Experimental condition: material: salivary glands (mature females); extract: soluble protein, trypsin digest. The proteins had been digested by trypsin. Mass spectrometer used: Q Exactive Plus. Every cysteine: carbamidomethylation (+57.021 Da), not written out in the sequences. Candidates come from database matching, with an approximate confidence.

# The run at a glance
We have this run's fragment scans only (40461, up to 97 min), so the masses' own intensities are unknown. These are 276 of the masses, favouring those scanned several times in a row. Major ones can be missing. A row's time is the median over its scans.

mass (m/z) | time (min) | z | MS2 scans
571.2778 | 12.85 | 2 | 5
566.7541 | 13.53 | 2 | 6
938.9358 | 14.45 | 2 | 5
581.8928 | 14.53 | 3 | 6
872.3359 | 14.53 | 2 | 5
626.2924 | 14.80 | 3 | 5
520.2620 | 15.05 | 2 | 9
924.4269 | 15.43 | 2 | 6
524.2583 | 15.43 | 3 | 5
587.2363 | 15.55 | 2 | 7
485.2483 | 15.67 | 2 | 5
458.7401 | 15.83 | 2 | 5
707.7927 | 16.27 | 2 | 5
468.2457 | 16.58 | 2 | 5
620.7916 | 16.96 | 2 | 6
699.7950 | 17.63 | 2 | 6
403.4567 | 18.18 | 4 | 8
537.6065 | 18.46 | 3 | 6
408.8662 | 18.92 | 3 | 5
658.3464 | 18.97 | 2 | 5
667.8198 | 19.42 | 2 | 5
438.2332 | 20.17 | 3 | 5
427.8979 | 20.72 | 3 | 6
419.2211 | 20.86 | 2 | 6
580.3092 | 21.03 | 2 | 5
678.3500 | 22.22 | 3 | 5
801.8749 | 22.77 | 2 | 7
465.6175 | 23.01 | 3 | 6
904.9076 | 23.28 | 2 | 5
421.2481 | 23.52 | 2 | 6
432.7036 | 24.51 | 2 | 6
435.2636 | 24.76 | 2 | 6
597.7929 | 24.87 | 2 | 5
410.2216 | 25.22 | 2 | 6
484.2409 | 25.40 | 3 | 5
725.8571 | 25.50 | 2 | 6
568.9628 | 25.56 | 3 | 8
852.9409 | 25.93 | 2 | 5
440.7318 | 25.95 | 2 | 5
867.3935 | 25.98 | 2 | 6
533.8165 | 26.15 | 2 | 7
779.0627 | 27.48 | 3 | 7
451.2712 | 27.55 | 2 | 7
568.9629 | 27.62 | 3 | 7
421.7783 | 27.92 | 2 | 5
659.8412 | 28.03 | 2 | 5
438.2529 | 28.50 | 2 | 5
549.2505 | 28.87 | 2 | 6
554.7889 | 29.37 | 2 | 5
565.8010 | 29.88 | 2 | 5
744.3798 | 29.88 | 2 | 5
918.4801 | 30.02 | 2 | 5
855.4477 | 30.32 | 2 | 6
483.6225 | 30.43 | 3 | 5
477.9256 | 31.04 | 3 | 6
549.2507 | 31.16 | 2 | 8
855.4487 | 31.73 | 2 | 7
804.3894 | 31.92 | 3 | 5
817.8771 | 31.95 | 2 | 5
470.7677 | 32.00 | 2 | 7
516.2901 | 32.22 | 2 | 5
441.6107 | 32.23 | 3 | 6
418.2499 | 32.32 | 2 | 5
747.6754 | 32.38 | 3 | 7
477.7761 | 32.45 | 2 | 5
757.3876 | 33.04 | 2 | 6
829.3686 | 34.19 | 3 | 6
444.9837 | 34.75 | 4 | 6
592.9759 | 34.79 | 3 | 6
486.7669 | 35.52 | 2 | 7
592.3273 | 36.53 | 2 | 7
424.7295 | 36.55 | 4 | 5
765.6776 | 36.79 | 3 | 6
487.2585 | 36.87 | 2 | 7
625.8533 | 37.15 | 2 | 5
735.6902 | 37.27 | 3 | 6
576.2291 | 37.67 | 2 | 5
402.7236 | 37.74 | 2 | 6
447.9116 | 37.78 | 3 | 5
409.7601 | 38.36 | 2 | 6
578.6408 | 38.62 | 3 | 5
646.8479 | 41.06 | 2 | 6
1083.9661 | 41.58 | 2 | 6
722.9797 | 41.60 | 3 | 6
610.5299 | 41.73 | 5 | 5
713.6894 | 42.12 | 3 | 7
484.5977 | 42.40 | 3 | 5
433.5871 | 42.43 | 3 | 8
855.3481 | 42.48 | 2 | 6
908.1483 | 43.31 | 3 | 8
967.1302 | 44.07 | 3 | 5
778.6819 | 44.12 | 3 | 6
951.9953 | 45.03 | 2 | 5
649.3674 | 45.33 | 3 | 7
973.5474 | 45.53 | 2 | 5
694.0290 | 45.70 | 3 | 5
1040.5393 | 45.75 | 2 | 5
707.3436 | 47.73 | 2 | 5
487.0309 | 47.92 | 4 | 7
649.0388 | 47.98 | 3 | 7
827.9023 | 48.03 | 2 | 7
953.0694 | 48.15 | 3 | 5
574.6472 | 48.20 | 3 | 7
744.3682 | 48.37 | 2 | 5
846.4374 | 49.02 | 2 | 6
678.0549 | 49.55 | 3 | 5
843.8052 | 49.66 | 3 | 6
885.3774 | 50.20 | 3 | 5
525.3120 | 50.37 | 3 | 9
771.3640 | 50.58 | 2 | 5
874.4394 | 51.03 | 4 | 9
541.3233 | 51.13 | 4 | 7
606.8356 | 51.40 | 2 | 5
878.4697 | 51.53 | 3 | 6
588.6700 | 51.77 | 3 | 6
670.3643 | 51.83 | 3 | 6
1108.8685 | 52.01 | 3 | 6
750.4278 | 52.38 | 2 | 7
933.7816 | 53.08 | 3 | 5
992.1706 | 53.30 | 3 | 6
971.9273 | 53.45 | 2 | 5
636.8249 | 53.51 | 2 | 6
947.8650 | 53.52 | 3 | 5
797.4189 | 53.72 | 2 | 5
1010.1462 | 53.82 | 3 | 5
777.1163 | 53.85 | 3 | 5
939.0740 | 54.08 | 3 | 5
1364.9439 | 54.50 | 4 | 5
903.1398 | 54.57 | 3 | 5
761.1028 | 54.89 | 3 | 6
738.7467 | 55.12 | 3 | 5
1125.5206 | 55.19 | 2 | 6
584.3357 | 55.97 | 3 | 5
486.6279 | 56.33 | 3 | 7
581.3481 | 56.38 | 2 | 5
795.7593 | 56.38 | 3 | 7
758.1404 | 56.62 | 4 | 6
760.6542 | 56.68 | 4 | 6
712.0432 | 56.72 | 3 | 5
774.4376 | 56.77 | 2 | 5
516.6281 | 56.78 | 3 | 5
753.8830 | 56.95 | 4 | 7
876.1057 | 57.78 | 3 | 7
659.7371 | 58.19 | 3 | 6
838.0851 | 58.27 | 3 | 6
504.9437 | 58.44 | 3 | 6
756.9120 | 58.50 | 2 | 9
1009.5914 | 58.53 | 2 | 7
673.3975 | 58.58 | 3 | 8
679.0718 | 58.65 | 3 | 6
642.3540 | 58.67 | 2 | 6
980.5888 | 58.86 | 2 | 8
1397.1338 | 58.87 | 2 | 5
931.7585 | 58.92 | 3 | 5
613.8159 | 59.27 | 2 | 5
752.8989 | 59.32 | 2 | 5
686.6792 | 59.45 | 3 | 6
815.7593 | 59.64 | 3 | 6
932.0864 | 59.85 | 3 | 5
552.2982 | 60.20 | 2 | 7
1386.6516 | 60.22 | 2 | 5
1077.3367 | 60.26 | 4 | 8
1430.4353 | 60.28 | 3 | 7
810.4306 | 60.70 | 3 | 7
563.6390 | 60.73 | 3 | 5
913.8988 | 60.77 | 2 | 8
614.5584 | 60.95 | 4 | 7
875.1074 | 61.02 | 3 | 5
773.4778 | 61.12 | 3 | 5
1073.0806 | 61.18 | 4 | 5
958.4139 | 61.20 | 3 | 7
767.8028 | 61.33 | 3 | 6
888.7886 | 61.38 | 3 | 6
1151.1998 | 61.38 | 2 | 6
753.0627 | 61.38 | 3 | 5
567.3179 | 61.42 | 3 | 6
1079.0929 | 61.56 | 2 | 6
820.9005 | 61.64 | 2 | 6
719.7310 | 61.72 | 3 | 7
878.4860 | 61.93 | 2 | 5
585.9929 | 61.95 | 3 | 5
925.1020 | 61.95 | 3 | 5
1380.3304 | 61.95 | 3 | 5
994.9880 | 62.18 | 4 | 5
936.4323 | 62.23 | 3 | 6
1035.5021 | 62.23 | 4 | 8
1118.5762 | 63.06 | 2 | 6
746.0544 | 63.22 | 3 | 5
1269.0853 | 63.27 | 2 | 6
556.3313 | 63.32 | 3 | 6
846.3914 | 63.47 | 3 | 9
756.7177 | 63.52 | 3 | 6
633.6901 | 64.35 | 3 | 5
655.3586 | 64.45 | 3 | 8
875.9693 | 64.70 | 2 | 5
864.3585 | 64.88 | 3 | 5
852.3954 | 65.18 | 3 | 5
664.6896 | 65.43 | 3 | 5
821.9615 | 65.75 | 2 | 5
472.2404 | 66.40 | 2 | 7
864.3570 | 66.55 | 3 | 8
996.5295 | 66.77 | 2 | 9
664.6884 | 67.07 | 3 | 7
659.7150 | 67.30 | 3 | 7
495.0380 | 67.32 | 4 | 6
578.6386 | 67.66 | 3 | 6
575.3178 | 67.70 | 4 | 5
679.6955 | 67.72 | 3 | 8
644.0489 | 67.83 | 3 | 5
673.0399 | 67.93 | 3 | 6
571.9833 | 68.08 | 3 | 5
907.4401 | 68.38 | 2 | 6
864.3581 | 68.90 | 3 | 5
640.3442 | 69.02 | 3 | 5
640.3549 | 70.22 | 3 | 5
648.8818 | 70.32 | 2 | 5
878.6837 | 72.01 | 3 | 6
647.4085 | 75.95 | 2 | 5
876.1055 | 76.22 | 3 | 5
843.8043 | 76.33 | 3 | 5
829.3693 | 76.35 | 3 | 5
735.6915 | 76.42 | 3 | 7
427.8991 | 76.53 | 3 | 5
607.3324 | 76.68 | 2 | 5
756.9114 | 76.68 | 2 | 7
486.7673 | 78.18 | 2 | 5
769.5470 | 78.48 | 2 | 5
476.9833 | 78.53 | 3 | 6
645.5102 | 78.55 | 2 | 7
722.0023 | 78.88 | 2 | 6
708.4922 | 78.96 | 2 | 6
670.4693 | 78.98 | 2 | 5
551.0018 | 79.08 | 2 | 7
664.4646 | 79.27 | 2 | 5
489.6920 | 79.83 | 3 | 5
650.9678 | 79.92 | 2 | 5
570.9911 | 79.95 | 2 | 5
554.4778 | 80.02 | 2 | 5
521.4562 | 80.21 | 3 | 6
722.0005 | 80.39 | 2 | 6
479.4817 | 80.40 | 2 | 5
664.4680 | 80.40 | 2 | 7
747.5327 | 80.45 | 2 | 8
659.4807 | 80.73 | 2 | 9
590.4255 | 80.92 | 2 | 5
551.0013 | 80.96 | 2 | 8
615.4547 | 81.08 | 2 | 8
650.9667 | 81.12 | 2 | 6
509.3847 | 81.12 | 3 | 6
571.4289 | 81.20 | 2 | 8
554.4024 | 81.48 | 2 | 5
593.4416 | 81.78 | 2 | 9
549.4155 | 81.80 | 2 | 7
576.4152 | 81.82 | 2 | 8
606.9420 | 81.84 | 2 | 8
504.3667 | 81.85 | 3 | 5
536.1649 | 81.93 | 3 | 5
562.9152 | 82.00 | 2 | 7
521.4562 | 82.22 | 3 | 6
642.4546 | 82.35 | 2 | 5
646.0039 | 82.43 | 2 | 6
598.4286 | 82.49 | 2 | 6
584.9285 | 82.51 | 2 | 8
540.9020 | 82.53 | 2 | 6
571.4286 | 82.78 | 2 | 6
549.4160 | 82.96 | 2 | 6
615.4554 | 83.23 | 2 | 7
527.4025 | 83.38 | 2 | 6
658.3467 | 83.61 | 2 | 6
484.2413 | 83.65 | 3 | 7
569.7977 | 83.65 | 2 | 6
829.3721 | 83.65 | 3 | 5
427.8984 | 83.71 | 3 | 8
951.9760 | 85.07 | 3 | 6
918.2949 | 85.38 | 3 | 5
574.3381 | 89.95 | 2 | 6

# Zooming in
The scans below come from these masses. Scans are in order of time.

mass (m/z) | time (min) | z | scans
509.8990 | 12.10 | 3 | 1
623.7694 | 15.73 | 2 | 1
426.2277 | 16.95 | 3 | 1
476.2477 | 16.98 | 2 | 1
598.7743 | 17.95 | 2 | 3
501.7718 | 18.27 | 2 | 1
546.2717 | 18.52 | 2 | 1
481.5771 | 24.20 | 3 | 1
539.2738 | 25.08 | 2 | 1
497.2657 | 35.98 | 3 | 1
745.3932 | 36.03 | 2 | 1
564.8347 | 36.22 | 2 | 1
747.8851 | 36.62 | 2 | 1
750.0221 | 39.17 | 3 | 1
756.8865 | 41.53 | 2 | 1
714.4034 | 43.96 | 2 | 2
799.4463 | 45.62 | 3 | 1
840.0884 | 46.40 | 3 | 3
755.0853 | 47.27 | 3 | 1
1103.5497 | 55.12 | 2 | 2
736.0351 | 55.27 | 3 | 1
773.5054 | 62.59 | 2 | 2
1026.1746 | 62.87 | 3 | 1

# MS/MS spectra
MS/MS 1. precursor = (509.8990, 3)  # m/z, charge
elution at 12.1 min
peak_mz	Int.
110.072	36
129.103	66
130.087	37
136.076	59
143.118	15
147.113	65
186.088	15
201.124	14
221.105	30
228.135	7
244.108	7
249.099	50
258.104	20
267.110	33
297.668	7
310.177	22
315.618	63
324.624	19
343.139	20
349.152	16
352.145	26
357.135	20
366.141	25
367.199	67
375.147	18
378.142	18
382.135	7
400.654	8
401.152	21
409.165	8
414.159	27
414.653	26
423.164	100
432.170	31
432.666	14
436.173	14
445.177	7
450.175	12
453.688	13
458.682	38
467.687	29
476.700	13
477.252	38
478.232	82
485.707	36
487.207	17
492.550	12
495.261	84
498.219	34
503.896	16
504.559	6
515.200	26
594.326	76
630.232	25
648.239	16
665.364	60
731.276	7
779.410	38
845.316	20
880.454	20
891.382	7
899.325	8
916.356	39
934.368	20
Fragment matches: 423.16 b7-H2O++ | 495.26 y4 | 478.23 y4-NH3 | 594.33 y5 | 367.20 y3 | 129.10 y1-H2O | 147.11 y1 | 315.62 b5-H2O++ | 665.36 y6 | 136.08 Y immonium | 249.10 b2-H2O | 916.36 b8-H2O | 458.68 b8-H2O++ | 779.41 y7 | 130.09 y1-NH3 | 110.07 H immonium | 267.11 b2 | 432.17 b7++ | 467.69 b8++ | 515.20 b4-H2O | 630.23 b5-H2O | 366.14 b6-H2O++ | 310.18 y2 | 258.10 b4-H2O++ | 934.37 b8 | 880.45 y8 | 845.32 b7-H2O | 324.62 b5++ | 378.14 b3-H2O | 375.15 b6++ | 648.24 b5 | 503.90 prec-H2O+++ | 349.15 QGY internal | 186.09 NA internal | 297.67 y5++ | 382.14 EHD internal | 731.28 b6-H2O | 228.14 VQ internal
Best candidate: EHEHDTNAVQGYK (confidence 0.99)

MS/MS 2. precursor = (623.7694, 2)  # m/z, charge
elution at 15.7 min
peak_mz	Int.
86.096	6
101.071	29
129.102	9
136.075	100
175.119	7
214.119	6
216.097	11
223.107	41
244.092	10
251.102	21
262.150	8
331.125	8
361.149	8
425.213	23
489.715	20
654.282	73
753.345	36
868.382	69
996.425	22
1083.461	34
Fragment matches: 136.08 Y immonium | 654.28 y5 | 868.38 y7 | 223.11 a2 | 753.35 y6 | 1083.46 y9 | 101.07 Q immonium | 425.21 y3 | 996.43 y8 | 251.10 b2 | 489.72 y8-H2O++ | 216.10 SQ internal | 244.09 QD internal | 361.15 b3-H2O | 331.13 SQD internal | 262.15 y2 | 175.12 y1 | 214.12 VN internal
Best candidate: YSQDVNDYSR (confidence 0.99)

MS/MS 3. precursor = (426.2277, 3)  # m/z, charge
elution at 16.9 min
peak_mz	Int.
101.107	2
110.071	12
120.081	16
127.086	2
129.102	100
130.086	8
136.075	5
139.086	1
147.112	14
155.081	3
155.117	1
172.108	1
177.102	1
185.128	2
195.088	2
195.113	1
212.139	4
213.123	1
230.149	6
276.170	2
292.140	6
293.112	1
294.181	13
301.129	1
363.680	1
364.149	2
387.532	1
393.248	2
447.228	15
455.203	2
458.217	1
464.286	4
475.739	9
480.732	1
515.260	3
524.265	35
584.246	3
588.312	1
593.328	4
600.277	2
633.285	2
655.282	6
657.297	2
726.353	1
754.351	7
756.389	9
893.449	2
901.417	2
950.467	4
Fragment matches: 129.10 y1-H2O | 524.27 y9++ | 120.08 F immonium | 447.23 y7++ | 147.11 y1 | 294.18 y2 | 110.07 H immonium | 756.39 y6 | 475.74 y8++ | 130.09 y1-NH3 | 230.15 b2 | 655.28 PGHYEA internal | 292.14 PGH internal | 136.08 Y immonium | 212.14 b2-H2O | 593.33 y5 | 464.29 y4 | 950.47 y8 | 155.08 PG internal | 515.26 y9-H2O++ | 584.25 PGHYE internal | 276.17 y2-H2O | 195.09 GH internal | 393.25 y3 | 455.20 PGHY internal | 893.45 y7 | 364.15 YEA internal | 101.11 K immonium | 127.09 PG-CO internal | 588.31 y10++ | 213.12 b2-NH3 | 301.13 HY internal | 293.11 YE internal
Best candidate: TKPGHYEAVFK (confidence 0.99)

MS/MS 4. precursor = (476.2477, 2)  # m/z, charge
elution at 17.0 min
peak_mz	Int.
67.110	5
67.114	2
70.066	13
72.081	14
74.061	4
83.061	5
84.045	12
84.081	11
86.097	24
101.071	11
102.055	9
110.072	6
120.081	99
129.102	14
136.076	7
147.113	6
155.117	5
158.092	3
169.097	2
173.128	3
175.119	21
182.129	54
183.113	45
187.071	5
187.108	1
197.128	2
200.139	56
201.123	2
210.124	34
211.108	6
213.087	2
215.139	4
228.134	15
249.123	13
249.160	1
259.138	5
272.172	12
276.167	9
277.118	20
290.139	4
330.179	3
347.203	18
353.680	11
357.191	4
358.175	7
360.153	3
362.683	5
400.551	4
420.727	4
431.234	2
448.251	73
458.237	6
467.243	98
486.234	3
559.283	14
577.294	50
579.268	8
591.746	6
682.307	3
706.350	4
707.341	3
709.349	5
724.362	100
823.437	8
Fragment matches: 724.36 y6 | 120.08 F immonium | 467.24 prec-H2O++ | 448.25 y4 | 200.14 a2 | 577.29 y5 | 210.12 b2-H2O | 175.12 y1 | 277.12 FE internal | 347.20 y3 | 228.13 b2 | 559.28 y5-H2O | 72.08 V immonium | 249.12 FE-CO internal | 84.05 E-H2O immonium | 353.68 y6-H2O++ | 101.07 a1 | 102.06 E immonium | 276.17 y2 | 823.44 y7 | 358.18 b3-NH3 | 211.11 b2-NH3 | 259.14 y2-NH3 | 362.68 y6++ | 357.19 b3-H2O | 74.06 T immonium | 706.35 y6-H2O | 158.09 y1-NH3 | 330.18 y3-NH3 | 486.23 b4-H2O | 707.34 y6-NH3
Best candidate: QVFETATR (confidence 0.99)

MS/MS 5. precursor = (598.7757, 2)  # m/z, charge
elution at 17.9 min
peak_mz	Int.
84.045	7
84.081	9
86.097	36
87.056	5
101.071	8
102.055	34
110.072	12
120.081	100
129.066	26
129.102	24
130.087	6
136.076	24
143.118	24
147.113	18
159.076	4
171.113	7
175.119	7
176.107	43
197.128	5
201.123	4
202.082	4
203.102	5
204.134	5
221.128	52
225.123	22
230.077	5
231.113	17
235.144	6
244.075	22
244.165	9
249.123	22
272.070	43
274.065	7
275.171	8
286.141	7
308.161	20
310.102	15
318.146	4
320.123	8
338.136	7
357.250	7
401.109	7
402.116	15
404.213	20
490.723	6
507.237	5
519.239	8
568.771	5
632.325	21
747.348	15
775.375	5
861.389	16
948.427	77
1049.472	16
Fragment matches: 120.08 F immonium | 948.43 y9 | 221.13 a2 | 86.10 L/I immonium | 102.06 E immonium | 129.07 GA internal | 129.10 y1-H2O | 249.12 b2 | 632.33 y6 | 404.21 y4 | 308.16 a3 | 147.11 y1 | 231.11 b2-H2O | 861.39 y8 | 1049.47 y10 | 747.35 y7 | 84.08 K-NH3 immonium | 275.17 y3 | 519.24 y5 | 101.07 GA-CO internal | 84.05 E-H2O immonium | 130.09 y1-NH3 | 230.08 ND internal | 87.06 N immonium | 202.08 SN internal | 318.15 b3-H2O | 201.12 y2-NH3
Best candidate: FTSNDLDEGAK (confidence 0.99)

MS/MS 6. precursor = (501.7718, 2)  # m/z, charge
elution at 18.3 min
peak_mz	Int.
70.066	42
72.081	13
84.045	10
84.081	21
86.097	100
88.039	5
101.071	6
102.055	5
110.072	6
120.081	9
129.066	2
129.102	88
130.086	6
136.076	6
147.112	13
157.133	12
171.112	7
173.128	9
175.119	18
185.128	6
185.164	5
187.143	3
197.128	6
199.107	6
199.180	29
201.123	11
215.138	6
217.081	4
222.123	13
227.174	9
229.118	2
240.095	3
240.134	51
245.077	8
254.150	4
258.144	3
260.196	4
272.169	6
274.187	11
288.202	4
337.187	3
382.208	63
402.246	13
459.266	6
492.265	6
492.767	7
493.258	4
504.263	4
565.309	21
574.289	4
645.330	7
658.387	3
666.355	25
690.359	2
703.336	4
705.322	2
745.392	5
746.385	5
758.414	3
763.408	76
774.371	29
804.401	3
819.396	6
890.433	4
Fragment matches: 86.10 L/I immonium | 763.41 y6 | 382.21 y6++ | 240.13 b2 | 70.07 P immonium | 666.36 y5 | 565.31 y4 | 84.08 K-NH3 immonium | 175.12 y1 | 222.12 b2-H2O | 402.25 y3 | 84.05 a1 | 492.77 prec-H2O++ | 171.11 PT-CO internal | 136.08 Y immonium | 101.07 Q immonium | 199.11 PT internal | 746.39 y6-NH3 | 745.39 y6-H2O | 493.26 prec-NH3++ | 288.20 y2 | 337.19 b3
Best candidate: (pyro)-QKPTYNIR (confidence 0.99)
Likely interfering peptide: LIAEDVQGR, charge 2, m/z 500.77; its peaks: 227.17 b2 | 459.27 y4 | 574.29 y5 | 703.34 y6 | 774.37 y7

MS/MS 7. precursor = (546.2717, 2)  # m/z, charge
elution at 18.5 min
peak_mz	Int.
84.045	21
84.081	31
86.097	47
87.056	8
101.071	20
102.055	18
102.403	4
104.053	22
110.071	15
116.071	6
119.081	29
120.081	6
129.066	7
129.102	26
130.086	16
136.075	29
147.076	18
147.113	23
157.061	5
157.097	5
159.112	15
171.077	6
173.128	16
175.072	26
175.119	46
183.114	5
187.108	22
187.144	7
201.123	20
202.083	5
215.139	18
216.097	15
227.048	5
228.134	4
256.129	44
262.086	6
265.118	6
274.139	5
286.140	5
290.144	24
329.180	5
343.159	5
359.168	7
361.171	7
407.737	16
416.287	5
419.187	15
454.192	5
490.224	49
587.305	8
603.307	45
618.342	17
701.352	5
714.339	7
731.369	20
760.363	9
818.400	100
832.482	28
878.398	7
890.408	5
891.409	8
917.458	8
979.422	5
Fragment matches: 818.40 y7 | 490.22 y4 | 86.10 L/I immonium | 175.12 y1 | 603.31 y5 | 256.13 b3-H2O | 175.07 b2 | 290.14 y2 | 187.11 SV internal | 84.05 E-H2O immonium | 731.37 y6 | 101.07 Q immonium | 102.06 E immonium | 147.08 a2 | 419.19 y3 | 159.11 SV-CO internal | 216.10 SQ internal | 917.46 y8 | 714.34 y6-NH3 | 361.17 b4 | 329.18 SQL internal | 274.14 b3 | 157.06 b2-H2O | 343.16 b4-H2O
Best candidate: SSVSQLAEDR (confidence 0.99)

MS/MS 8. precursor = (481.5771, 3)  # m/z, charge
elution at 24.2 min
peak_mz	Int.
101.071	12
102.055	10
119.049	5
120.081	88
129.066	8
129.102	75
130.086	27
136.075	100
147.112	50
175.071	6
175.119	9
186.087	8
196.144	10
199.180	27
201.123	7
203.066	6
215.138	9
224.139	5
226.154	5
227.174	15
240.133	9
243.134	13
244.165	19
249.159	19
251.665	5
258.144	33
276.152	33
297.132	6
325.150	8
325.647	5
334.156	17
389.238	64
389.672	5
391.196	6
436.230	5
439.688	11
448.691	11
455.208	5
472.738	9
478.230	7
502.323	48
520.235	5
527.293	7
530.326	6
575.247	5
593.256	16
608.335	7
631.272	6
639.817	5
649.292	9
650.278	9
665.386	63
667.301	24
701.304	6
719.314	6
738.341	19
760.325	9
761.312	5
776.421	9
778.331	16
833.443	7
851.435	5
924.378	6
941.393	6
Fragment matches: 136.08 Y immonium | 120.08 F immonium | 129.10 y1-H2O | 389.24 y3 | 665.39 y5 | 147.11 y1 | 502.32 y4 | 258.14 y2-H2O | 276.15 y2 | 130.09 y1-NH3 | 199.18 LL-CO internal | 778.33 b7 | 593.26 b5 | 227.17 LL internal | 243.13 LE internal | 101.07 Q immonium | 102.06 E immonium | 760.33 b7-H2O | 650.28 b6 | 776.42 y6-NH3 | 215.14 LE-CO internal | 186.09 GQ internal | 833.44 y7-NH3 | 478.23 b4 | 203.07 DS internal | 924.38 b8-NH3 | 941.39 b8 | 297.13 b5++ | 391.20 b3 | 175.07 DS-CO internal | 251.67 y4++ | 389.67 b7++ | 639.82 y11-NH3++ | 761.31 b7-NH3 | 575.25 b5-H2O
Best candidate: FKDSDGQYLLEK (confidence 0.99)

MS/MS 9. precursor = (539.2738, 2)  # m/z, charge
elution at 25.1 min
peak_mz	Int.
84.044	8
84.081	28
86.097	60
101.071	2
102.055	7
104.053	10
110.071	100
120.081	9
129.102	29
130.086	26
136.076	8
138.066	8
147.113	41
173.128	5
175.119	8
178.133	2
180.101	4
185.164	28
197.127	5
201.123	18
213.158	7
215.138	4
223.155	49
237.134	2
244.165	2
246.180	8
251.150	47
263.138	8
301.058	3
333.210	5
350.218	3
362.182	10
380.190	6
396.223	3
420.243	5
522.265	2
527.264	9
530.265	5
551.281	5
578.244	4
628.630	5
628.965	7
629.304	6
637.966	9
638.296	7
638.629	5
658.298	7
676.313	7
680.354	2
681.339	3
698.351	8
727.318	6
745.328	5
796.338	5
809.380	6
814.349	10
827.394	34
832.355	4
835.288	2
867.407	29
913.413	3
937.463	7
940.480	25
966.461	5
Fragment matches: 110.07 H immonium | 86.10 L/I immonium | 223.16 a2 | 251.15 b2 | 147.11 y1 | 827.39 y7 | 129.10 y1-H2O | 84.08 K-NH3 immonium | 130.09 y1-NH3 | 940.48 y8 | 104.05 M immonium | 814.35 b7-H2O | 362.18 b3-H2O | 120.08 F immonium | 527.26 b4 | 84.04 E-H2O immonium | 246.18 y2 | 698.35 y6 | 658.30 b5 | 102.06 E immonium | 380.19 b3 | 809.38 y7-H2O | 727.32 b6-H2O | 333.21 y3 | 420.24 y4 | 530.27 prec-H2O++ | 745.33 b6 | 551.28 y5 | 832.36 b7 | 913.41 b8-H2O
Best candidate: HLEFMSSVK (confidence 0.99)

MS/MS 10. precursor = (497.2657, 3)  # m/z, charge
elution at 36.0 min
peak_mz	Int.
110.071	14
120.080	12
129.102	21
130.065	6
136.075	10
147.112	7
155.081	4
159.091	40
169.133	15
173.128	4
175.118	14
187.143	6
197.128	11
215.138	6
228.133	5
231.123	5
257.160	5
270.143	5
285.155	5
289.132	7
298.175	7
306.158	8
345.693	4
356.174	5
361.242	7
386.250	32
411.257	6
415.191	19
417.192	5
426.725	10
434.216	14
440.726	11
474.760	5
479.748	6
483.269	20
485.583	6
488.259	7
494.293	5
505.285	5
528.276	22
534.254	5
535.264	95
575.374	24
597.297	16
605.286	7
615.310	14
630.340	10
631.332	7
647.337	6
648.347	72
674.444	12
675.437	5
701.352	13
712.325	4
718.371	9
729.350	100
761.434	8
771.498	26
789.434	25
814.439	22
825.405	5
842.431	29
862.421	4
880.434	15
Fragment matches: 729.35 b6 | 535.26 y4 | 648.35 y5 | 842.43 b7 | 528.28 b4 | 814.44 a7 | 415.19 b3 | 597.30 b5-H2O | 434.22 y3 | 615.31 b5 | 175.12 y1 | 701.35 a6 | 197.13 LT-H2O internal | 630.34 y5-H2O | 761.43 y6 | 306.16 y2 | 289.13 y2-NH3 | 187.14 LT-CO internal | 215.14 LT internal | 228.13 NI internal | 356.17 b6-H2O++ | 825.41 b7-NH3 | 417.19 y3-NH3 | 712.33 b6-NH3
Best candidate: REELSNILTQMR (confidence 0.99)

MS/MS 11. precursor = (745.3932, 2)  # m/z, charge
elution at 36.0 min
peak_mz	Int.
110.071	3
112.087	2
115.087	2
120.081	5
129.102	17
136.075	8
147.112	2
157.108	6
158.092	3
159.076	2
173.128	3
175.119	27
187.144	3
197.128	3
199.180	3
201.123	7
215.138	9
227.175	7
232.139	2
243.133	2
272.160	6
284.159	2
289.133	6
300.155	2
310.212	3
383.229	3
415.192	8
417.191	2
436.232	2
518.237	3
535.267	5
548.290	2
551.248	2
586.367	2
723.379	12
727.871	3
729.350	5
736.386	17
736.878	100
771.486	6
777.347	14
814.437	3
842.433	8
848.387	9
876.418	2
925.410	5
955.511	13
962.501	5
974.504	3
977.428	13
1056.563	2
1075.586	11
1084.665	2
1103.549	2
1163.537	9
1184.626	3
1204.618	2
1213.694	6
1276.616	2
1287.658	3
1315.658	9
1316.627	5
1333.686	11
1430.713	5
Same neutral mass as scan 10, in a different charge state and at about the same time. The peaks in common include that scan's b3, b6, b7, y1 and y4.
Fragment matches: 736.88 prec-NH3++ | 175.12 y1 | 736.39 prec-H2O++ | 955.51 b8 | 1075.59 y9 | 1333.69 y11 | 215.14 LT internal | 1315.66 b11 | 842.43 b7 | 415.19 b3 | 227.18 IL internal | 201.12 LS internal | 157.11 y1-H2O | 289.13 y2-NH3 | 962.50 y8 | 729.35 b6 | 1316.63 y11-NH3 | 535.27 y4 | 187.14 LT-CO internal | 1184.63 b10 | 814.44 a7 | 199.18 IL-CO internal | 197.13 LT-H2O internal | 158.09 y1-NH3 | 518.24 y4-NH3 | 173.13 LS-CO internal | 1056.56 b9 | 1204.62 y10 | 417.19 y3-NH3 | 112.09 R-NH3 immonium | 243.13 EL internal
Best candidate: REELSNILTQMR (confidence 0.99)

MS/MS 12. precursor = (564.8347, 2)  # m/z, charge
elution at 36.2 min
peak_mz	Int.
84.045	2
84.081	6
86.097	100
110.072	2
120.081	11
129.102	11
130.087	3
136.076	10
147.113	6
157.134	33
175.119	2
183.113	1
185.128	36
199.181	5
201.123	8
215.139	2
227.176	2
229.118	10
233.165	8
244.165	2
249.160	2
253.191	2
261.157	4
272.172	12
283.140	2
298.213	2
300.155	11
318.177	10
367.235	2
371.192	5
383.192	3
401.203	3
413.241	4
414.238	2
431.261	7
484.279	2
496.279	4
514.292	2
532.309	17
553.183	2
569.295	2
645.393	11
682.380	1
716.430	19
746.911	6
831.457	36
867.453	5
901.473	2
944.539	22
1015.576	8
Fragment matches: 86.10 L/I immonium | 831.46 y8 | 185.13 b2 | 157.13 a2 | 944.54 y9 | 716.43 y7 | 532.31 y5 | 300.16 AID internal | 645.39 y6 | 129.10 y1-H2O | 229.12 ID internal | 201.12 LS internal | 1015.58 y10 | 84.08 K-NH3 immonium | 147.11 y1 | 371.19 AIDA internal | 261.16 y2 | 413.24 b4 | 130.09 y1-NH3 | 484.28 b5 | 298.21 b3 | 183.11 LS-H2O internal
Best candidate: LAIDALALSNK (confidence 0.99)

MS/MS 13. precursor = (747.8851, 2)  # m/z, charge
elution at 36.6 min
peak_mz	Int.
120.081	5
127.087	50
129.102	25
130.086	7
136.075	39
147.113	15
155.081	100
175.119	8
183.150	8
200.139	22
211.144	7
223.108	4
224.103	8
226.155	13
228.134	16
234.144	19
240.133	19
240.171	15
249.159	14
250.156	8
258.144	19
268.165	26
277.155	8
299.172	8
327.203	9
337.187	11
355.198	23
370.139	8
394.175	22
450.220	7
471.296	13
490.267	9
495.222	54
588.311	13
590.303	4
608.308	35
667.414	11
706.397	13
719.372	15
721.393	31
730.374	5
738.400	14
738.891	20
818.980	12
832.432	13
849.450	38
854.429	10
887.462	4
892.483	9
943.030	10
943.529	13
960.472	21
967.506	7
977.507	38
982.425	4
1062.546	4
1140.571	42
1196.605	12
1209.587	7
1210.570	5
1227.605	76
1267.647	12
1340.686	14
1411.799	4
Fragment matches: 155.08 b2 | 1227.61 y10 | 495.22 y4 | 127.09 a2 | 1140.57 y9 | 136.08 Y immonium | 977.51 y8 | 849.45 y7 | 608.31 y5 | 721.39 y6 | 268.17 b3 | 129.10 y1-H2O | 355.20 b4 | 394.18 y3 | 960.47 y8-NH3 | 234.14 y2 | 240.17 a3 | 147.11 y1 | 719.37 y12++ | 1340.69 y11 | 337.19 b4-H2O | 327.20 a4 | 183.15 PL-CO internal | 250.16 b3-H2O | 130.09 y1-NH3 | 1209.59 y10-H2O | 211.14 PL internal | 1210.57 y10-NH3 | 887.46 b8
Best candidate: GPLSYQQLLTCSK (confidence 0.99)

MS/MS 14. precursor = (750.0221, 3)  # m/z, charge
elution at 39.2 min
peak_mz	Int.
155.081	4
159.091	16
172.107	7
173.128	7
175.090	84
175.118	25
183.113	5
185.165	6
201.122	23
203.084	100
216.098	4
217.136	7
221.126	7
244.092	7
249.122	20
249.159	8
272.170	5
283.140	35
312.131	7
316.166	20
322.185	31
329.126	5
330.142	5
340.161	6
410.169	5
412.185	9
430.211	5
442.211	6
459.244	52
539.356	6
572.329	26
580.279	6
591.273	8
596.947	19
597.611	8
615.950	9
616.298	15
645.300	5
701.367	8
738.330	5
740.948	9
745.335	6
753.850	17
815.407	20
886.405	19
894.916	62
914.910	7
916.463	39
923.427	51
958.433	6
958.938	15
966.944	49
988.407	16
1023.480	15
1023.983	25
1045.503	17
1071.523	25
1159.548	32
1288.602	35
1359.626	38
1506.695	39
Fragment matches: 203.08 b2 | 175.09 a2 | 894.92 y15++ | 459.24 y3 | 923.43 y16++ | 966.94 y17++ | 916.46 y7 | 1506.70 y12 | 1359.63 y11 | 283.14 PGQ internal | 1288.60 y10 | 1159.55 y9 | 322.19 y2 | 572.33 y4 | 1023.98 y18++ 13C | 175.12 y1 | 201.12 LS internal | 316.17 b3 | 815.41 y6 | 886.41 y15-NH3++ | 753.85 y12++ | 1045.50 y8 | 1023.48 y18++ | 701.37 y5 | 244.09 EN internal | 914.91 y16-NH3++ | 173.13 LS-CO internal | 340.16 GPGQ internal | 580.28 y9++ | 442.21 b5-H2O | 958.43 y17-NH3++ | 745.34 y12-NH3++ | 183.11 LS-H2O internal | 216.10 TN internal | 155.08 GP internal
Best candidate: AMLSGPGQFAENETNEIHFR (confidence 0.99)

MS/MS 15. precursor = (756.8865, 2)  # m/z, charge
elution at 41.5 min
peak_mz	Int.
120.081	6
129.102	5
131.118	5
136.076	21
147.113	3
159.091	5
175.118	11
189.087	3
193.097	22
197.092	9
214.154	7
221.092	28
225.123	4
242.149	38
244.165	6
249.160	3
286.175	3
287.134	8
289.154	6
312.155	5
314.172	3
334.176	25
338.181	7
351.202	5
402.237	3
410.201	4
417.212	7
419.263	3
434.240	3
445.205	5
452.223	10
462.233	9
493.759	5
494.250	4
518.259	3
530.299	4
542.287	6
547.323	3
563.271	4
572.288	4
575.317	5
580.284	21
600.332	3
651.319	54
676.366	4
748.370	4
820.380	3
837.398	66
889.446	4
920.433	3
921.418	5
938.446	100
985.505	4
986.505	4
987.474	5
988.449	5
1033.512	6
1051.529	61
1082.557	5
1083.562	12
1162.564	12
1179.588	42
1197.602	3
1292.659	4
Fragment matches: nothing assigned
Best candidate: unknown

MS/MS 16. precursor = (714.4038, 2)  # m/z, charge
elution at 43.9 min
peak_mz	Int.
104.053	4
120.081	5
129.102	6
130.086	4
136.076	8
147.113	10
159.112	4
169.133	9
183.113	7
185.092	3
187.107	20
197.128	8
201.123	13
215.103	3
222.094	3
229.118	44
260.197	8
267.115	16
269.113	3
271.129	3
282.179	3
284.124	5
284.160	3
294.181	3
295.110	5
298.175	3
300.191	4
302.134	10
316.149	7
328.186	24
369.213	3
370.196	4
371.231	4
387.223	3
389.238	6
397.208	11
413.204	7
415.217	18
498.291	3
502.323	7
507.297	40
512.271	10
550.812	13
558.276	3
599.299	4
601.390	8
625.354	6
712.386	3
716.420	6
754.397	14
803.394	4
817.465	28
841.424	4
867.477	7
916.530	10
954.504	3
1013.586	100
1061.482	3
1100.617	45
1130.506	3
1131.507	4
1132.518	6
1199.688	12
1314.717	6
Fragment matches: 1013.59 y9 | 1100.62 y10 | 229.12 b2 | 507.30 y9++ | 817.47 y7 | 328.19 b3 | 187.11 VS internal | 415.22 b4 | 201.12 a2 | 550.81 y10++ | 1199.69 y11 | 397.21 b4-H2O | 512.27 b5 | 916.53 y8 | 302.13 DVS internal | 147.11 y1 | 169.13 PV-CO internal | 197.13 PV internal | 601.39 y5 | 260.20 y2 | 502.32 y4 | 413.20 PVTD internal | 316.15 VTD internal | 716.42 y6 | 389.24 y3 | 129.10 y1-H2O | 1314.72 y12 | 625.35 PVTDVI internal | 284.12 DVS-H2O internal | 159.11 VS-CO internal | 130.09 y1-NH3 | 371.23 y3-H2O | 300.19 a3 | 712.39 b7 | 387.22 a4 | 215.10 DV internal | 298.18 PVT internal | 498.29 y9-H2O++ | 284.16 VSP internal | 185.09 SP internal
Best candidate: LDVSPVTDVIEIK (confidence 0.99)

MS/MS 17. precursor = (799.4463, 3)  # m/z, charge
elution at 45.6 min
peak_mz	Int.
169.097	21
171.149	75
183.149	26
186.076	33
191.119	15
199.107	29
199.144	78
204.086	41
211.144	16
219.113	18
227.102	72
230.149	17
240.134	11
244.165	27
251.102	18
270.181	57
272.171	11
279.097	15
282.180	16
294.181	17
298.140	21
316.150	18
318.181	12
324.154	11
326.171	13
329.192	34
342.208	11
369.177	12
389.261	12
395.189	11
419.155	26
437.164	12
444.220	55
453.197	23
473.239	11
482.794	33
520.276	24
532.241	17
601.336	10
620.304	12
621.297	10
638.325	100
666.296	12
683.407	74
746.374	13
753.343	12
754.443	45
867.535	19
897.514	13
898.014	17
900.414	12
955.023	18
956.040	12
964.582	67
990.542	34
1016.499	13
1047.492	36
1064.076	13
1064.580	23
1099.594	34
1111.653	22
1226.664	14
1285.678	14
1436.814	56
Fragment matches: 199.14 b2 | 171.15 a2 | 683.41 y7 | 964.58 y10 | 270.18 b3 | 1436.81 y14 | 754.44 y8 | 1099.59 y22++ | 990.54 y20++ | 482.79 y10++ | 199.11 TP internal | 244.17 y2 | 183.15 PI-CO internal | 520.28 b11-H2O++ | 1064.58 y21++ 13C | 1111.65 y11 | 169.10 AP internal | 867.54 y9 | 955.02 y19++ | 219.11 AF internal | 898.01 y18++ 13C | 230.15 TK internal | 211.14 PI internal | 282.18 PIA internal | 191.12 AF-CO internal | 1285.68 b13 | 1064.08 y21++ | 897.51 y18++ | 326.17 PID internal | 318.18 VAF internal | 473.24 PIDF internal | 342.21 y7++ | 240.13 APA internal
Best candidate: VVAFADGATKPIDFPIAPAVATPK (confidence 0.99)

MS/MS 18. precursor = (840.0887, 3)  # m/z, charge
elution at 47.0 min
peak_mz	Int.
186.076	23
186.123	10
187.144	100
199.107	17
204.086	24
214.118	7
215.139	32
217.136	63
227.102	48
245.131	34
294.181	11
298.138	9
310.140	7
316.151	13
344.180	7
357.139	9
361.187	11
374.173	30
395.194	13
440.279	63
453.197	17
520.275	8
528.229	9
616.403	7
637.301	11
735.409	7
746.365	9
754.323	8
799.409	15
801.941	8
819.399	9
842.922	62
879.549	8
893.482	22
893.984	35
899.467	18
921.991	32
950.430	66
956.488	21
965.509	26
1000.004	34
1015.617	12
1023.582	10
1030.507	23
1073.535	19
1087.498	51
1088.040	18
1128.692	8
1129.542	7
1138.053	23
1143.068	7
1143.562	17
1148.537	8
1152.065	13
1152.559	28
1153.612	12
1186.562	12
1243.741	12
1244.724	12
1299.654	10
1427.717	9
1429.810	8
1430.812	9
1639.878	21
Fragment matches: 187.14 a2 | 893.98 y17++ 13C | 921.99 y18++ | 215.14 b2 | 1152.56 y22++ 13C | 965.51 y19++ | 893.48 y17++ | 956.49 y19-H2O++ | 1143.56 y22-NH3++ | 1152.07 y22++ | 1015.62 y9 | 1243.74 y11 | 1430.81 y13 13C | 357.14 PSGD internal | 1429.81 y13 | 1128.69 y10 | 616.40 y5 | 1129.54 b22++ | 1143.07 y22-H2O++ | 344.18 b3
Best candidate: TIEDESGPSGDSVDINTALKEVLK at M+1 (confidence 0.90)

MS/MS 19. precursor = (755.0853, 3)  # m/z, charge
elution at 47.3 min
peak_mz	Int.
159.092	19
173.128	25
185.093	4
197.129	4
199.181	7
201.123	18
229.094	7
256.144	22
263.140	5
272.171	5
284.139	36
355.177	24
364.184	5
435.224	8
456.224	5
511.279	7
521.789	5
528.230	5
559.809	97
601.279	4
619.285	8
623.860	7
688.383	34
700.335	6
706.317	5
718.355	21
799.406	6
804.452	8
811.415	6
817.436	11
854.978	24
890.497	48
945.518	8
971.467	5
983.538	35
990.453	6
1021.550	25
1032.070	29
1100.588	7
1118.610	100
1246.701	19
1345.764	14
Fragment matches: 1118.61 y10 | 559.81 y10++ | 890.50 y16++ | 284.14 PW internal | 983.54 y17++ | 1032.07 y18++ | 1021.55 y9 | 173.13 a2 | 854.98 y15++ | 355.18 PWA internal | 256.14 PW-CO internal | 718.36 PWATYV internal | 159.09 W immonium | 1246.70 y11 | 201.12 b2 | 1345.76 y12 | 435.22 ATYV internal | 804.45 y14++ | 619.29 PWATY internal | 1100.59 y10-H2O | 511.28 y9++ | 623.86 y11++ | 811.42 y7 | 364.18 TYV internal | 263.14 YV internal | 456.22 PWAT internal | 185.09 SP internal
Best candidate: ISPWATYVVKPPITEGLTYK (confidence 0.99)

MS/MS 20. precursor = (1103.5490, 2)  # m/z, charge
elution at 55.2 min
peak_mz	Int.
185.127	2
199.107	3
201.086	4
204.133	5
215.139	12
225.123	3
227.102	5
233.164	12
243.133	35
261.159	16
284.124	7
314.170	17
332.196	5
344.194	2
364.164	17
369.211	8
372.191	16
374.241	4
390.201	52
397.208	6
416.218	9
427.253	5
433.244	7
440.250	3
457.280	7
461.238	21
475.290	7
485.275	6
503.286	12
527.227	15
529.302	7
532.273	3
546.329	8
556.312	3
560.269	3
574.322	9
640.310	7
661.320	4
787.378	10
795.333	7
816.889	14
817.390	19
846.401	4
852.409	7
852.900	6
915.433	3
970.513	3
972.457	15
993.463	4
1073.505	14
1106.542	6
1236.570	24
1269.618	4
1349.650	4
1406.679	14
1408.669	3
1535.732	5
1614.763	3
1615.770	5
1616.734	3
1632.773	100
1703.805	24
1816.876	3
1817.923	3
Fragment matches: 1632.77 y14 | 390.20 b3 | 243.13 b2 | 1703.81 y15 | 1236.57 y10 | 817.39 y14++ 13C | 364.16 y3 | 372.19 b3-H2O | 261.16 LF internal | 527.23 y4 | 972.46 y8 | 1406.68 y12 | 816.89 y14++ | 1073.51 y9 | 215.14 a2 | 233.16 LF-CO internal | 503.29 b4 | 787.38 y6 | 574.32 b5 | 546.33 a5 | 284.12 PEG internal | 852.41 y15++ | 475.29 a4 | 640.31 y5 | 485.28 b4-H2O | 397.21 PEGI internal | 227.10 PE internal | 1615.77 y14-H2O 13C | 204.13 y2 | 332.20 FIA internal | 1349.65 y11 | 374.24 LFI internal | 661.32 PEGIYT internal | 1816.88 y16 | 1614.76 y14-H2O | 225.12 b2-H2O | 199.11 PE-CO internal | 970.51 b9 | 915.43 y7 | 560.27 PEGIY internal | 556.31 b5-H2O | 185.13 IA internal
Best candidate: ELFIAPEGIYTGQFLYCGK (confidence 0.99)

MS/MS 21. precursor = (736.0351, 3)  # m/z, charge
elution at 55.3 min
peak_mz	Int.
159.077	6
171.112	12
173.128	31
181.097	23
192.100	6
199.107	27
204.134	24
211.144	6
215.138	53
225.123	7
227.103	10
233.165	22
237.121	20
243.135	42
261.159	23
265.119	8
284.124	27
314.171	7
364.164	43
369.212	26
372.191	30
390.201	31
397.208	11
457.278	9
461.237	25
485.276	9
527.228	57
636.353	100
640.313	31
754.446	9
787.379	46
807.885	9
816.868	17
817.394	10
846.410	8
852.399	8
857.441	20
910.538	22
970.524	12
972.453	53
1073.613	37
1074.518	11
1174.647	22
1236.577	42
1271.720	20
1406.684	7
Same neutral mass as scan 20, at another charge and at about the same time. Shared peaks include scan 20's y3, y4, y5, y6, y8, y10, y12 and y15++.
Fragment matches: 527.23 y4 | 215.14 a2 | 972.45 y8 | 787.38 y6 | 364.16 y3 | 1236.58 y10 | 243.14 b2 | 640.31 y5 | 390.20 b3 | 372.19 b3-H2O | 284.12 PEG internal | 199.11 PE-CO internal | 204.13 y2 | 261.16 LF internal | 233.17 LF-CO internal | 857.44 b8 | 237.12 YT-CO internal | 970.52 b9 | 171.11 GI internal | 397.21 PEGI internal | 227.10 PE internal | 485.28 b4-H2O | 807.89 y14-H2O++ | 265.12 YT internal | 852.40 y15++ | 1406.68 y12 | 225.12 b2-H2O | 159.08 TG internal
Best candidate: ELFIAPEGIYTGQFLYCGK (confidence 0.99)

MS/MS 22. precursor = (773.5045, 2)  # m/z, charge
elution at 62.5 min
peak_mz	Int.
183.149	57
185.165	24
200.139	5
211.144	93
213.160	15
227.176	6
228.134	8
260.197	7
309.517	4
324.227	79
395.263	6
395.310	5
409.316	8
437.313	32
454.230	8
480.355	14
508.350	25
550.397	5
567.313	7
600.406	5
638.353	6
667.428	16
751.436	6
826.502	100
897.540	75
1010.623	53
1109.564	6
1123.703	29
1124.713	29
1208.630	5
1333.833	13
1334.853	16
Fragment matches: 826.50 y7 | 211.14 PL internal | 324.23 PLL internal | 897.54 y8 | 183.15 PL-CO internal | 1010.62 y9 | 437.31 PLLL internal | 1124.71 y10 13C | 1123.70 y10 | 508.35 PLLLA internal | 185.17 a2 | 667.43 y12++ | 213.16 b2 | 1333.83 y12 | 228.13 NL internal | 454.23 PENL internal | 567.31 PENLI internal | 260.20 y2 | 227.18 LL internal | 395.26 LLAP internal | 200.14 NL-CO internal | 600.41 y5
Best candidate: LVPLLLAPENLILK (confidence 0.99)

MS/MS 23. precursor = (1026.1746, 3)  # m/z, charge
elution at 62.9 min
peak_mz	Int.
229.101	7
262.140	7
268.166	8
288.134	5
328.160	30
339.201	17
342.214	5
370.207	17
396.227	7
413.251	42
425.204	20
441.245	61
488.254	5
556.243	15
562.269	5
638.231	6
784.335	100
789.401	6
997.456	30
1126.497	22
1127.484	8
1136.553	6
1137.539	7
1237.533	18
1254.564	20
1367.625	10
Fragment matches: 784.34 y6 | 441.25 b6 | 413.25 a6 | 997.46 y9 | 328.16 b5 | 1126.50 y10 | 1254.56 y11 | 425.20 y3 | 1237.53 y11-NH3 | 339.20 AGIP internal | 556.24 y4 | 1367.63 y12 | 268.17 GIP internal | 262.14 y2 | 229.10 PM internal | 638.23 PMMYD internal
Best candidate: AGAAGIPAFYTPTAFGTLIQEGGVPMMYDK at M+2 (confidence 0.90)

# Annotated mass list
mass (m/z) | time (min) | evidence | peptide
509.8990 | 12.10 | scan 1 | EHEHDTNAVQGYK
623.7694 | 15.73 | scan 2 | YSQDVNDYSR
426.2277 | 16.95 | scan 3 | TKPGHYEAVFK
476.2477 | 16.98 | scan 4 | QVFETATR
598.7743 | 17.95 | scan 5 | FTSNDLDEGAK
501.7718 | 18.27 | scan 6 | (pyro)-QKPTYNIR
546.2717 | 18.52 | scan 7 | SSVSQLAEDR
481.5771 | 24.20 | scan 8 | FKDSDGQYLLEK
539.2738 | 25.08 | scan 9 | HLEFMSSVK
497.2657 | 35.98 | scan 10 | REELSNILTQMR
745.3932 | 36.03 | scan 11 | REELSNILTQMR
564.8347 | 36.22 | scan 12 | LAIDALALSNK
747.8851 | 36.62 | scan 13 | GPLSYQQLLTCSK
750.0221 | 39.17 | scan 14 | AMLSGPGQFAENETNEIHFR
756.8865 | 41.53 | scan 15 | unknown
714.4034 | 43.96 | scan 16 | LDVSPVTDVIEIK
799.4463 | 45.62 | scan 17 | VVAFADGATKPIDFPIAPAVATPK
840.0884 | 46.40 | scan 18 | TIEDESGPSGDSVDINTALKEVLK at M+1
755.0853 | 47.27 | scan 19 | ISPWATYVVKPPITEGLTYK
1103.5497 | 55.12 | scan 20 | ELFIAPEGIYTGQFLYCGK
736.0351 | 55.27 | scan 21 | ELFIAPEGIYTGQFLYCGK
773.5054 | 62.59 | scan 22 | LVPLLLAPENLILK
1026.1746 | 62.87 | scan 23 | AGAAGIPAFYTPTAFGTLIQEGGVPMMYDK at M+2